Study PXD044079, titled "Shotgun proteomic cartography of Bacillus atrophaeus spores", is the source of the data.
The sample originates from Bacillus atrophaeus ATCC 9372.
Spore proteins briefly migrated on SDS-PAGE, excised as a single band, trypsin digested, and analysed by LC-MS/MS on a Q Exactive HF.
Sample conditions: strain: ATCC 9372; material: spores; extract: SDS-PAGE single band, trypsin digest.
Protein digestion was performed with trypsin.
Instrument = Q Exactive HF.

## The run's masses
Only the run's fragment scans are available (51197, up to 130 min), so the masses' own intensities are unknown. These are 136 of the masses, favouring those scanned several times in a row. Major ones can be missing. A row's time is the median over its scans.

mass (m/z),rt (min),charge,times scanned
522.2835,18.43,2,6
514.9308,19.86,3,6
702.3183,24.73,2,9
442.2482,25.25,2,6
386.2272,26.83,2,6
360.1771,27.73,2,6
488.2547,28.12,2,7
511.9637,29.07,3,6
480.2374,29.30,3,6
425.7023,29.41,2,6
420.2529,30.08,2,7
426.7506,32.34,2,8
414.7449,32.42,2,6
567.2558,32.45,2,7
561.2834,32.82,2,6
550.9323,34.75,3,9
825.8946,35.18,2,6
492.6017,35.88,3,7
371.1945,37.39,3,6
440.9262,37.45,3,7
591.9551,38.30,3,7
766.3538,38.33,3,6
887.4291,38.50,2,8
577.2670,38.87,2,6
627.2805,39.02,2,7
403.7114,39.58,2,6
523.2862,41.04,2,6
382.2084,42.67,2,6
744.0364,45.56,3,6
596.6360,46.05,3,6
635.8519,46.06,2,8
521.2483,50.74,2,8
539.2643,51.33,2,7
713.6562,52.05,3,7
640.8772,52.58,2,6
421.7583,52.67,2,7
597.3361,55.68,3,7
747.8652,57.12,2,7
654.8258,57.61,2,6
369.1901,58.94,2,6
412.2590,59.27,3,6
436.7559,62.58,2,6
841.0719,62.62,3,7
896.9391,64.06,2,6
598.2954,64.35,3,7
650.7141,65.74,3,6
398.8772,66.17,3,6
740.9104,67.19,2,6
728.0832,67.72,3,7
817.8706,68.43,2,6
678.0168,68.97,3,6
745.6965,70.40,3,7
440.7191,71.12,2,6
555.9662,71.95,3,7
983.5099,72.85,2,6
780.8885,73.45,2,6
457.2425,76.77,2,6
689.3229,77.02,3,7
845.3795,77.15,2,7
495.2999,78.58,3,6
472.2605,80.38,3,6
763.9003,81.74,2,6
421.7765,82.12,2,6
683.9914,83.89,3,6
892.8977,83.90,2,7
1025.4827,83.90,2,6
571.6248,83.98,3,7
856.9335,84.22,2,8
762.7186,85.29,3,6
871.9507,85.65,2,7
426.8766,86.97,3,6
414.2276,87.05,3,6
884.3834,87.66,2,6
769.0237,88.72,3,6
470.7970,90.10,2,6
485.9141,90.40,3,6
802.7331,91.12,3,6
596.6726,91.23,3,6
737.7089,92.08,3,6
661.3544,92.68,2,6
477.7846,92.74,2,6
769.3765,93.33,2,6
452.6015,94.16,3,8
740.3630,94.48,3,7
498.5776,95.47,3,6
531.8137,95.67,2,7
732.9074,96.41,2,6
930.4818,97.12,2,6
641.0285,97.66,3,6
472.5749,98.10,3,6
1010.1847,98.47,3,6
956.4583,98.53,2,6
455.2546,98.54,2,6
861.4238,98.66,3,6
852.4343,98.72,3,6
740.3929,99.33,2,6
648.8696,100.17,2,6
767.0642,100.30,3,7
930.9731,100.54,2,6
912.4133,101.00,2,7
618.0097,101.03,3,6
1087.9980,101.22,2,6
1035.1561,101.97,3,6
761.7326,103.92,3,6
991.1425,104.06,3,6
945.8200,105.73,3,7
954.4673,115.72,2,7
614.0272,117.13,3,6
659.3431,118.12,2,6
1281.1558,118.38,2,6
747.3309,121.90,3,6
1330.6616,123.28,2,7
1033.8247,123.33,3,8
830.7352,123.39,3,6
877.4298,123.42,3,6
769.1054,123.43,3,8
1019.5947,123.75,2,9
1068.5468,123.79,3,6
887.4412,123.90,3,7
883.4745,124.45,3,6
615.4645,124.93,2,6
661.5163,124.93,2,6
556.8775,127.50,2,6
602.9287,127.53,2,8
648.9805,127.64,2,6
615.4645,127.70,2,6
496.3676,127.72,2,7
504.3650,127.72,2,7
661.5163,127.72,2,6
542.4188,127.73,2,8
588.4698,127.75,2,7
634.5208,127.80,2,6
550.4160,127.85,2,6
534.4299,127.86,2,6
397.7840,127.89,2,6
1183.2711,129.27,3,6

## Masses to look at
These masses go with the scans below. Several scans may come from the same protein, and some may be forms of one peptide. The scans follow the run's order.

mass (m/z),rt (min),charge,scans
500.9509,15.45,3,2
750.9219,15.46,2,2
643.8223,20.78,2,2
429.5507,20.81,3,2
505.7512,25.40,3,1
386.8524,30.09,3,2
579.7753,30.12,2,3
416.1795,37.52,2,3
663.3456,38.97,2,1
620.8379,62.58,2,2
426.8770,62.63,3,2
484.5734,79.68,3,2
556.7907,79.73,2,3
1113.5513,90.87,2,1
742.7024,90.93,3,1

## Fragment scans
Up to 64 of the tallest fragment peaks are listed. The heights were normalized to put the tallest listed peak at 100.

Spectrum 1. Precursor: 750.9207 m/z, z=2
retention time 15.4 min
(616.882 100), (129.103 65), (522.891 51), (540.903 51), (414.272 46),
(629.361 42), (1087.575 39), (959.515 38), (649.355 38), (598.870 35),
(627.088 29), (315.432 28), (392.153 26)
Best match: VSKVENSKSPALNK [about even, 60%]
Peak assignments: y6 = 629.361, y10 = 1087.575, b4 = 414.272, b9 = 959.515, y1-H2O = 129.103, y12-NH3++ = 649.355

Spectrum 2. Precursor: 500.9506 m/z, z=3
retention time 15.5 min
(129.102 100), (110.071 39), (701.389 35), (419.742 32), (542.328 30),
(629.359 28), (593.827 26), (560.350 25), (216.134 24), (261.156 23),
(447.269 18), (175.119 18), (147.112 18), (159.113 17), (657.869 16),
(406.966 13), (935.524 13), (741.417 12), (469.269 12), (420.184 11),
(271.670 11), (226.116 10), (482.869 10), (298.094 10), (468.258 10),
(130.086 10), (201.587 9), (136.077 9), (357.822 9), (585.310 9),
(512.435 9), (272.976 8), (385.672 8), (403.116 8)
Best match: VSKVENSKSPALNK [almost certain, 99%]
Peak assignments: y1 = 147.112, y2 = 261.156, y5 = 542.328, y5++ = 271.670, y6 = 629.359, y11++ = 593.827, y12++ = 657.869, y13++ = 701.389, y1-H2O = 129.102, y1-NH3 = 130.086, y11-NH3++ = 585.310, a2 = 159.113

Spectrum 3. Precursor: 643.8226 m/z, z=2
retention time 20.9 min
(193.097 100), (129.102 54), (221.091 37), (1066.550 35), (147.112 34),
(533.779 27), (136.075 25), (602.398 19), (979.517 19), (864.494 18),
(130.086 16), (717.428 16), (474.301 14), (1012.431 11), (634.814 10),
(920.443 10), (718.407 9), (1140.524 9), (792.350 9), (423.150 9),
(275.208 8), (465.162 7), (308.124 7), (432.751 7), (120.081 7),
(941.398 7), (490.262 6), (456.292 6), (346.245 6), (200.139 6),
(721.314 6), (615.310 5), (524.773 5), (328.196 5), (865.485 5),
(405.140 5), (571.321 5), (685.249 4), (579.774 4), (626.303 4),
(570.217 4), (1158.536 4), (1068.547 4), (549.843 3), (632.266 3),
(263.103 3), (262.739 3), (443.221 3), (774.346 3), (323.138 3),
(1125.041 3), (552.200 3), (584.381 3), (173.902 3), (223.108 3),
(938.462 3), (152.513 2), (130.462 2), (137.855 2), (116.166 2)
Best match: GYSDFDKGAAKK [almost certain, 99%]
Peak assignments: y1 = 147.112, y2 = 275.208, y3 = 346.245, y5 = 474.301, y6 = 602.398, y7 = 717.428, y8 = 864.494, y8++ = 432.751, y9 = 979.517, y9++ = 490.262, y10 = 1066.550, y10++ = 533.779, y11++ = 615.310, b2 = 221.091, b3 = 308.124, b4 = 423.150, b5 = 570.217, b6 = 685.249, b9 = 941.398, b10 = 1012.431, b11 = 1140.524, y1-H2O = 129.102, y1-NH3 = 130.086, y10-H2O++ = 524.773, b4-H2O = 405.140, a2 = 193.097, prec-H2O++ = 634.814, internal AK = 200.139, internal DF = 263.103, internal KGAA = 328.196, internal SDFD = 465.162, immonium F = 120.081, immonium Y = 136.075

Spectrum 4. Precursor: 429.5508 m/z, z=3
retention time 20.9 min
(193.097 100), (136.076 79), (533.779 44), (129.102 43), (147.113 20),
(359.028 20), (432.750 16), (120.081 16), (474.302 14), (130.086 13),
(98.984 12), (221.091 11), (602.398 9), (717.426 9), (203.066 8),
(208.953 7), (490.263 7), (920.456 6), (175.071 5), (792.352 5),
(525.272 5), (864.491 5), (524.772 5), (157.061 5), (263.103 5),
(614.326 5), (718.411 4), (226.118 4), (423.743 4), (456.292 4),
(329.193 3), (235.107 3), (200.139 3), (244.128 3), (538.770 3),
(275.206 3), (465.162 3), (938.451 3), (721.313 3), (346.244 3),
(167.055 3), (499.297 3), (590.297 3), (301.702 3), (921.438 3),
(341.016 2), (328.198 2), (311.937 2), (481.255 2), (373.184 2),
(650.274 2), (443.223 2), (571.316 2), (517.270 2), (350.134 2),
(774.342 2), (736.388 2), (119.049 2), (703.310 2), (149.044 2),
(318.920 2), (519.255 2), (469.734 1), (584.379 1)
The same neutral mass as scan 3, at another charge and at about the same time. Shared peaks include that scan's y3, y5, y6, y7, y8, y8++, y9++ and y10++.
Best match: GYSDFDKGAAKK [almost certain, 99%]
Peak assignments: y1 = 147.113, y2 = 275.206, y3 = 346.244, y5 = 474.302, y6 = 602.398, y6++ = 301.702, y7 = 717.426, y8 = 864.491, y8++ = 432.750, y9++ = 490.263, y10++ = 533.779, b2 = 221.091, y1-H2O = 129.102, y1-NH3 = 130.086, y8-H2O++ = 423.743, y9-H2O++ = 481.255, y10-H2O++ = 524.772, a2 = 193.097, internal SD-CO = 175.071, internal AK = 200.139, internal SD = 203.066, internal DF-CO = 235.107, internal DK = 244.128, internal DF = 263.103, internal KGAA = 328.198, internal SDF = 350.134, internal SDFD = 465.162, immonium F = 120.081, immonium Y = 136.076, y10-H2O++ M+1 = 525.272

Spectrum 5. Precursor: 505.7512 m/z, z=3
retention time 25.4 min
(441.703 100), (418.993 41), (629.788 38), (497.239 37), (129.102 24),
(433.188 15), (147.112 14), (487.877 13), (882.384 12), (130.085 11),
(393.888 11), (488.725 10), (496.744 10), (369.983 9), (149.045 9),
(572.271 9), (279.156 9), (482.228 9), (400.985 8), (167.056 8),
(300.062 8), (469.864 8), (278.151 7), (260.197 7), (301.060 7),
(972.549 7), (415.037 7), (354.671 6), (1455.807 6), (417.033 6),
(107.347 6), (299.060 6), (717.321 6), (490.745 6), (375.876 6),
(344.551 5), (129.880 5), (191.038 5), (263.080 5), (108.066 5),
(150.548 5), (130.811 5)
Best match: no peptide assigned

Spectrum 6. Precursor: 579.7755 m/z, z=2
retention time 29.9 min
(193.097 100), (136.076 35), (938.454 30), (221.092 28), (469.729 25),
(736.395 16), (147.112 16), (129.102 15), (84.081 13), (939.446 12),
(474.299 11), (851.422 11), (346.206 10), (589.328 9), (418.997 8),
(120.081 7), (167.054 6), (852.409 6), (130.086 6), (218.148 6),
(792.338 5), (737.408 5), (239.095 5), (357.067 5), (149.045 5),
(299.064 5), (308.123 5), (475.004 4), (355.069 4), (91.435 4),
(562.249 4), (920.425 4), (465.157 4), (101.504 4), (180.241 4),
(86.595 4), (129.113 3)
Compared with scan 4, this peptide measures about 128.09 Da lighter. Shared peaks include scan 4's b2 and y1. Moved by the same mass: that scan's y3 to 218.148 (y2 here), y5 to 346.206 (y4 here), y6 to 474.299 (y5 here), y7 to 589.328 (y6 here), y8 to 736.395 (y7 here).
Best match: GYSDFDKGAAK [almost certain, 99%]
Peak assignments: y1 = 147.112, y2 = 218.148, y4 = 346.206, y5 = 474.299, y6 = 589.328, y7 = 736.395, y8 = 851.422, y9 = 938.454, y9++ = 469.729, b2 = 221.092, b3 = 308.123, y1-H2O = 129.102, y1-NH3 = 130.086, a2 = 193.097, internal SDFD = 465.157, immonium K-NH3 = 84.081, immonium F = 120.081, immonium Y = 136.076

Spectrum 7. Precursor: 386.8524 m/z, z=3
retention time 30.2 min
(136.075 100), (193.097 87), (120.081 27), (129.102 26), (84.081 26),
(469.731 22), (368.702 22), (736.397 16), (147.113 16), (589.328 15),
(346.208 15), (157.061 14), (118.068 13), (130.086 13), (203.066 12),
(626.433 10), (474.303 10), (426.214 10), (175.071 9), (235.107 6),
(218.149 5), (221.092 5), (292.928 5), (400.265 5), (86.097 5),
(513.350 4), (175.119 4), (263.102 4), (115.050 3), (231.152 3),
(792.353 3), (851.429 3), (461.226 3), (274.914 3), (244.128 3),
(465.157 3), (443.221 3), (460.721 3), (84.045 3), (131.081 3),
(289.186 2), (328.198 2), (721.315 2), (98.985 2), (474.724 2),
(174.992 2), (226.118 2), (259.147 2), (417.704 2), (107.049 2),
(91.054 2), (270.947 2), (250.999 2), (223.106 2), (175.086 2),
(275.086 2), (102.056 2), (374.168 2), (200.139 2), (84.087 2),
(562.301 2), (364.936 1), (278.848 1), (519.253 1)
The same neutral mass as scan 6, in a different charge state and at about the same time. Shared peaks include scan 6's y1, y2, y4, y5, y6, y7, y8 and y9++.
Best match: GYSDFDKGAAK [almost certain, 99%]
Peak assignments: y1 = 147.113, y2 = 218.149, y3 = 289.186, y4 = 346.208, y5 = 474.303, y6 = 589.328, y7 = 736.397, y7++ = 368.702, y8 = 851.429, y8++ = 426.214, y9++ = 469.731, b2 = 221.092, y1-H2O = 129.102, y1-NH3 = 130.086, y2-H2O = 200.139, y4-H2O = 328.198, y8-NH3++ = 417.704, y9-H2O++ = 460.721, a2 = 193.097, internal SD-CO = 175.071, internal SD = 203.066, internal DF-CO = 235.107, internal DK = 244.128, internal DF = 263.102, internal SDFD = 465.157, immonium K-NH3 = 84.081, immonium F = 120.081, immonium Y = 136.075, y9-H2O++ M+1 = 461.226

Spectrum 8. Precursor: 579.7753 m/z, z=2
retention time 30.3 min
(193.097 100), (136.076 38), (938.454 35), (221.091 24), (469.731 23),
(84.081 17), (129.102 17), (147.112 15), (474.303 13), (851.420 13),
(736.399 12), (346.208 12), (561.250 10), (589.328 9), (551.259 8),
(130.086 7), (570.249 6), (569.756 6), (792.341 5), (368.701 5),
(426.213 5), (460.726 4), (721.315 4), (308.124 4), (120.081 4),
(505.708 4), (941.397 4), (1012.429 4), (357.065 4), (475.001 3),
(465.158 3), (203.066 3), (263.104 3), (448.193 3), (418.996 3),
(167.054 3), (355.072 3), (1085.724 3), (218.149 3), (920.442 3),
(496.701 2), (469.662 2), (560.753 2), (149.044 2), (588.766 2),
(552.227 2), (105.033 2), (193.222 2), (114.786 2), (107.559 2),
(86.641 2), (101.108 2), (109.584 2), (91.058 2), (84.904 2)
The same precursor as scan 6 and at about the same time. Shared peaks include that scan's y2, y4, y5, y6, y7, y8, y9 and y9++.
Best match: GYSDFDKGAAK [almost certain, 99%]
Peak assignments: y1 = 147.112, y2 = 218.149, y4 = 346.208, y5 = 474.303, y6 = 589.328, y7 = 736.399, y7++ = 368.701, y8 = 851.420, y8++ = 426.213, y9 = 938.454, y9++ = 469.731, y10++ = 551.259, b2 = 221.091, b3 = 308.124, b9 = 941.397, b10 = 1012.429, y1-H2O = 129.102, y1-NH3 = 130.086, y9-H2O = 920.442, y9-H2O++ = 460.726, a2 = 193.097, internal SD = 203.066, internal DF = 263.104, internal SDFD = 465.158, immonium K-NH3 = 84.081, immonium K = 101.108, immonium F = 120.081, immonium Y = 136.076

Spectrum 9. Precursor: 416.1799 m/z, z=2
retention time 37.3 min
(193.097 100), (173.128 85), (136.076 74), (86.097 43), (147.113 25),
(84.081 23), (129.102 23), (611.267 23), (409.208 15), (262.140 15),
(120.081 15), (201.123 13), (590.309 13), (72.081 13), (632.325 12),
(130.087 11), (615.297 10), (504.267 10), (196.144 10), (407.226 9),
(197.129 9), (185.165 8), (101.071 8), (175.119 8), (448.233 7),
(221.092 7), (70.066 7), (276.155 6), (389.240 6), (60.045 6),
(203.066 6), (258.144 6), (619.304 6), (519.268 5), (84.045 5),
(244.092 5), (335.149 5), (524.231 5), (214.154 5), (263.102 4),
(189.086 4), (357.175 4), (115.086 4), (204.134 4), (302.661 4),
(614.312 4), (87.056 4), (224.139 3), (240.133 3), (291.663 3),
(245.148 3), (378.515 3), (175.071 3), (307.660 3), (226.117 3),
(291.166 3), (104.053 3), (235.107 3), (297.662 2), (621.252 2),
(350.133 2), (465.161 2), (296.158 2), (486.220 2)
Against scan 7, this peptide measures about 327.19 Da lighter. Shared peaks include scan 7's b2 and y1. Moved by the same mass: that scan's y6 to 262.140 (y2 here), y7 to 409.208 (y3 here), y8 to 524.231 (y4 here).
Best match: GYSDFDK [almost certain, 99%]
Peak assignments: y1 = 147.113, y2 = 262.140, y3 = 409.208, y4 = 524.231, y5 = 611.267, b2 = 221.092, y1-H2O = 129.102, y1-NH3 = 130.087, a2 = 193.097, internal SDF = 350.133, internal SDFD = 465.161, immonium S = 60.045, immonium K-NH3 = 84.081, immonium F = 120.081, immonium Y = 136.076

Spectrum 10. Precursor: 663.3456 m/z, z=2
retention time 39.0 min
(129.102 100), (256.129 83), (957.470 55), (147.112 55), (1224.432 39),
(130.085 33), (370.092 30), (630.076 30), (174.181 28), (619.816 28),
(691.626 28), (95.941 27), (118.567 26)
Best match: SPALNKGYNSFK [highly likely, 90%]
Peak assignments: y1 = 147.112, y8 = 957.470, b3 = 256.129, y1-H2O = 129.102, y1-NH3 = 130.085

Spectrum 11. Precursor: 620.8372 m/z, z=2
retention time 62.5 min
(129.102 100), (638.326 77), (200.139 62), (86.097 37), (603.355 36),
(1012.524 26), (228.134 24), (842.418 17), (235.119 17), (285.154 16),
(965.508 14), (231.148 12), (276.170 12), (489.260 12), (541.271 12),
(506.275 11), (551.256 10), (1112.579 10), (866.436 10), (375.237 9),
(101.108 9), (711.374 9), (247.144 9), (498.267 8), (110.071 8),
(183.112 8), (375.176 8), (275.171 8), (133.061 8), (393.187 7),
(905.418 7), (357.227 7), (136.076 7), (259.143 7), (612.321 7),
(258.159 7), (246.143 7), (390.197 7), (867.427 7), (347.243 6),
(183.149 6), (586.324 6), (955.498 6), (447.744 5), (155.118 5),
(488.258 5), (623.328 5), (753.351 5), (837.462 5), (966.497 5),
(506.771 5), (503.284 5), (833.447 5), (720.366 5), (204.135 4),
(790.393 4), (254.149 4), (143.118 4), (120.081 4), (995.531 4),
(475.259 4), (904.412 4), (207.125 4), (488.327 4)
Best match: KFVIDPHGTLN [almost certain, 99%]
Peak assignments: y1 = 133.061, y2 = 246.143, y5 = 541.271, y6 = 638.326, y7 = 753.351, y8 = 866.436, y9 = 965.508, y10 = 1112.579, b2 = 276.170, b3 = 375.237, b4 = 488.327, b5 = 603.355, b7 = 837.462, b8++ = 447.744, b9 = 995.531, b9++ = 498.267, b2-H2O = 258.159, b2-NH3 = 259.143, b3-H2O = 357.227, b5-NH3 = 586.324, b9-H2O++ = 489.260, a1 = 101.108, a3 = 347.243, prec-NH3++ = 612.321, internal PH-CO = 207.125, internal PH = 235.119, internal FV = 247.144, internal PHGT = 393.187, internal FVID = 475.259, internal PHGTL = 506.275, immonium L/I = 86.097, immonium H = 110.071, immonium F = 120.081
Probable co-eluting peptide: NIGIMAHIDAGK/2 at m/z 620.33, with y2 = 204.135, b2 = 228.134, y3 = 275.171, b3 = 285.154, y4 = 390.197, y5 = 503.284, y7 = 711.374, y8 = 842.418, y9 = 955.498, y10 = 1012.524

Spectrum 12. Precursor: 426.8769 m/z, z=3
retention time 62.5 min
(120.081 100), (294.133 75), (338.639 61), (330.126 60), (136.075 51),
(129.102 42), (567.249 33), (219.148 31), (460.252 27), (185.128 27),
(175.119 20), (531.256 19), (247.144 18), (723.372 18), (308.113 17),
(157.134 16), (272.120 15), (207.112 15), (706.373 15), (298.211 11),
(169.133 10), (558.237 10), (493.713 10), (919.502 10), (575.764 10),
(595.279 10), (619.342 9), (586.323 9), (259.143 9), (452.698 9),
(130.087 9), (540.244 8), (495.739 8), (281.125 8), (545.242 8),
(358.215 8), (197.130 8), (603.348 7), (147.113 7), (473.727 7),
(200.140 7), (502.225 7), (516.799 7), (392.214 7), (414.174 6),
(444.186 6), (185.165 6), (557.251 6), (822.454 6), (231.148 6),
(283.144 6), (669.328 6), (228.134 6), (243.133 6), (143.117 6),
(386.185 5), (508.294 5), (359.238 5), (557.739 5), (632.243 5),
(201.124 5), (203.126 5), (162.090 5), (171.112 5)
Best match: unknown

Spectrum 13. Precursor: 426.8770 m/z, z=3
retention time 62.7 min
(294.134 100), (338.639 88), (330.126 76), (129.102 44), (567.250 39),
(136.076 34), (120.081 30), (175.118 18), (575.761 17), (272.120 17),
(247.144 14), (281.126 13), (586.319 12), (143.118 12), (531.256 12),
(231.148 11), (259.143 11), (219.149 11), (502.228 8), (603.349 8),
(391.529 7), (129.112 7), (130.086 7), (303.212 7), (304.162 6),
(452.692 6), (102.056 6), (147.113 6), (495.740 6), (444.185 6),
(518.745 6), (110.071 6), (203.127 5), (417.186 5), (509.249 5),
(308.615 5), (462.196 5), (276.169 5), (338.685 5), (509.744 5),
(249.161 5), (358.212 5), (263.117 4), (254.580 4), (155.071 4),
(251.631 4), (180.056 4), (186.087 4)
Best match: unknown

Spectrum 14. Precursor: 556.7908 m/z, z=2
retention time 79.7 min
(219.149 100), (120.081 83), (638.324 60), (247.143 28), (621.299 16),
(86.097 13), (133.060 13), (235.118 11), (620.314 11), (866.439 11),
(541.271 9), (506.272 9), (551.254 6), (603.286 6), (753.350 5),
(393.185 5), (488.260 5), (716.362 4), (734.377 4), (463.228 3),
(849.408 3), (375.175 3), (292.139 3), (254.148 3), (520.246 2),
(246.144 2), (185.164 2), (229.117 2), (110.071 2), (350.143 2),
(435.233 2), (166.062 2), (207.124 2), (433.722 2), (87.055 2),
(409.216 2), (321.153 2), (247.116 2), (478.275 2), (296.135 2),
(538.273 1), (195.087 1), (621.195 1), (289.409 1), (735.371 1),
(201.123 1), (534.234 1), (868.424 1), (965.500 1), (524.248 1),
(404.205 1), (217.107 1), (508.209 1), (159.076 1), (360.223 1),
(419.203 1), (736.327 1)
Against scan 11, the neutral mass is about 128.09 Da lighter. Shared peaks include scan 11's y1, y2, y5, y6, y7, y8 and y9. Moved by the same mass: that scan's b3 to 247.143 (b2 here).
Best match: FVIDPHGTLN [almost certain, 99%]
Peak assignments: y1 = 133.060, y2 = 246.144, y5 = 541.271, y6 = 638.324, y7 = 753.350, y8 = 866.439, y8++ = 433.722, y9 = 965.500, b2 = 247.143, b3 = 360.223, y2-NH3 = 229.117, y5-NH3 = 524.248, y6-H2O = 620.314, y6-NH3 = 621.299, y7-NH3 = 736.327, y8-NH3 = 849.408, a2 = 219.149, internal GT = 159.076, internal HG = 195.087, internal PH-CO = 207.124, internal PH = 235.118, internal PHG = 292.139, internal HGT = 296.135, internal DPH = 350.143, internal PHGT = 393.185, internal HGTL = 409.216, internal IDPH = 463.228, internal PHGTL = 506.272, immonium L/I = 86.097, immonium N = 87.055, immonium H = 110.071, immonium F = 120.081

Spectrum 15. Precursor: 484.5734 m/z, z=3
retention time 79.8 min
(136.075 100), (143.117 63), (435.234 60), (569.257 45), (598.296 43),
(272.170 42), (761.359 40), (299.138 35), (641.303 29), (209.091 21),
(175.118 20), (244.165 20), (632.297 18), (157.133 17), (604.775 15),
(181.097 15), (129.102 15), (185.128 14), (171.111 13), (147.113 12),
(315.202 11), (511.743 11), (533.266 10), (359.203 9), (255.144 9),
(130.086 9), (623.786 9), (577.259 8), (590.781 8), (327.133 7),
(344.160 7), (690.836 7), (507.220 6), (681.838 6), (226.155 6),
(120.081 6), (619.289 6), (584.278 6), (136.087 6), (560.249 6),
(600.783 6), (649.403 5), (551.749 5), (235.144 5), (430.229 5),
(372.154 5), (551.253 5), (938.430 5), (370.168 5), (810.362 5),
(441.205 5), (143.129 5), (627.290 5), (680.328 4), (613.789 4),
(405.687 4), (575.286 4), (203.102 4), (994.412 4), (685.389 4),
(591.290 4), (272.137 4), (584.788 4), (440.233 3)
Best match: AVNATVISLDDAPK and a calcium ion in place of two protons (+37.947 Da), position not fixed by the fragments [highly likely, 90%]
Peak assignments: y1 = 147.113, y2 = 244.165, y3 = 315.202, y4 = 430.229, y11++ = 584.278, y12++ = 641.303, y13++ = 690.836, b2 = 171.111, y1-H2O = 129.102, y1-NH3 = 130.086, y2-H2O = 226.155, y12-H2O++ = 632.297, a2 = 143.117

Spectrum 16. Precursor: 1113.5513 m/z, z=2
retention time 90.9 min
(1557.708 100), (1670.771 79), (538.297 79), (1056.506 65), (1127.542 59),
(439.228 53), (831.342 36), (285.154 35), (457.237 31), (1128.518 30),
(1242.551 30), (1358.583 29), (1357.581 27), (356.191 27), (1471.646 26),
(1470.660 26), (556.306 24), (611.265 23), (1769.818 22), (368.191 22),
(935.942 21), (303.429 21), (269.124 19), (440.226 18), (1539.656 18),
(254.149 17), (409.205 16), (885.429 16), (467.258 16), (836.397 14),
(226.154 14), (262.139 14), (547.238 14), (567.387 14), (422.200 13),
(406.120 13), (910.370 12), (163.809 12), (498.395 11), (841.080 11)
Relative to scan 9, this peptide measures about 1394.74 Da heavier. Shared peaks include scan 9's y2, y3 and y5.
Best match: AVNATVISLDDAPKGYSDFDK [almost certain, 99%]
Peak assignments: y2 = 262.139, y3 = 409.205, y5 = 611.265, y7 = 831.342, y9 = 1056.506, y10 = 1127.542, y11 = 1242.551, y12 = 1357.581, y13 = 1470.660, y14 = 1557.708, y15 = 1670.771, y16 = 1769.818, y16++ = 885.429, y17++ = 935.942, b3 = 285.154, b4 = 356.191, b5 = 457.237, b6 = 556.306, y14-H2O = 1539.656, b5-H2O = 439.228, b6-H2O = 538.297, internal PK = 226.154, y12 M+1 = 1358.583

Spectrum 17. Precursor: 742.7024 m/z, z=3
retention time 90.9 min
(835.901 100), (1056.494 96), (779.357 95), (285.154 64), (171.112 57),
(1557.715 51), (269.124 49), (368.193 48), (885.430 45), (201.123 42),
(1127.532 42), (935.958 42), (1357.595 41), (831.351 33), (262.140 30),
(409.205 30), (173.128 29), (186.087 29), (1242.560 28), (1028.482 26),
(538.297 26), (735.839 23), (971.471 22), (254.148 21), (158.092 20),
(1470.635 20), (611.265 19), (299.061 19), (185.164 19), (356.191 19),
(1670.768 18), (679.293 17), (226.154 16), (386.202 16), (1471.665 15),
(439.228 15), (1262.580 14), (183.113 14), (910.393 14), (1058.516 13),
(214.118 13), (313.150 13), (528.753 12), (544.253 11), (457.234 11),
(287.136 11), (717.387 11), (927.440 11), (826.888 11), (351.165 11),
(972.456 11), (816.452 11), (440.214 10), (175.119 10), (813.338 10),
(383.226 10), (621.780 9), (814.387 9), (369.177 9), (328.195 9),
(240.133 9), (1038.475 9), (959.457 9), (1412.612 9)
The same neutral mass as scan 16, in a different charge state and at about the same time. The peaks in common include scan 16's y9, y10, y11, y12, y14, y15, y16++ and y17++.
Best match: AVNATVISLDDAPKGYSDFDK [almost certain, 99%]
Peak assignments: y2 = 262.140, y3 = 409.205, y5 = 611.265, y7 = 831.351, y8 = 959.457, y9 = 1056.494, y9++ = 528.753, y10 = 1127.532, y11 = 1242.560, y11++ = 621.780, y12 = 1357.595, y12++ = 679.293, y13++ = 735.839, y14 = 1557.715, y14++ = 779.357, y15 = 1670.768, y15++ = 835.901, y16++ = 885.430, y17++ = 935.958, y18++ = 971.471, y19++ = 1028.482, b2 = 171.112, b3 = 285.154, b4 = 356.191, b5 = 457.234, y7-H2O = 813.338, y9-H2O = 1038.475, y15-H2O++ = 826.888, y17-NH3++ = 927.440, b5-H2O = 439.228, b5-NH3 = 440.214, b6-H2O = 538.297, a4 = 328.195, internal NA-CO = 158.092, internal TV-CO = 173.128, internal TV-H2O = 183.113, internal NA = 186.087, internal TV = 201.123, internal VN = 214.118, internal PK = 226.154, internal NAT-H2O = 269.124, internal NAT = 287.136, internal VNAT = 386.202

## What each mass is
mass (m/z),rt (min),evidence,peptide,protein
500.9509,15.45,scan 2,VSKVENSKSPALNK,rpsL
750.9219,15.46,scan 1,VSKVENSKSPALNK (uncertain),"rpsL, if the peptide is right"
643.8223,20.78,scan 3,GYSDFDKGAAKK,Dehydrogenase (A0ABM5M369)
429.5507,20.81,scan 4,GYSDFDKGAAKK,Dehydrogenase (A0ABM5M369)
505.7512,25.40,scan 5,unknown,-
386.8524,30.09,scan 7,GYSDFDKGAAK,Dehydrogenase (A0ABM5M369)
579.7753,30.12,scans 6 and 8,GYSDFDKGAAK,Dehydrogenase (A0ABM5M369)
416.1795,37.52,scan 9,GYSDFDK,Dehydrogenase (A0ABM5M369)
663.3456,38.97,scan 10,SPALNKGYNSFK,rpsL
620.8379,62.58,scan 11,KFVIDPHGTLN,Dehydrogenase (A0ABM5M369)
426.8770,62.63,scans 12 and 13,unknown,-
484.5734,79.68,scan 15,"AVNATVISLDDAPK and a calcium ion in place of two protons (+37.947 Da), position not fixed by the fragments",Dehydrogenase (A0ABM5M369)
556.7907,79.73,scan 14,FVIDPHGTLN,Dehydrogenase (A0ABM5M369)
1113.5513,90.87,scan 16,AVNATVISLDDAPKGYSDFDK,Dehydrogenase (A0ABM5M369)
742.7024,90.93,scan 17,AVNATVISLDDAPKGYSDFDK,Dehydrogenase (A0ABM5M369)

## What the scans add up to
- Scans 2 and 10: 2 peptides of Small ribosomal subunit protein uS12 (rpsL, A0ABM5M3Y7). These scans cover residues 13-32 of its 138 residues. Scan 1 may belong here too.
- Scans 3, 4, 6, 7, 8, 9, 11, 14, 15, 16 and 17: 7 peptides of Dehydrogenase (BATR1942_18190, A0ABM5M369). These scans cover residues 368-403 of its 403 residues.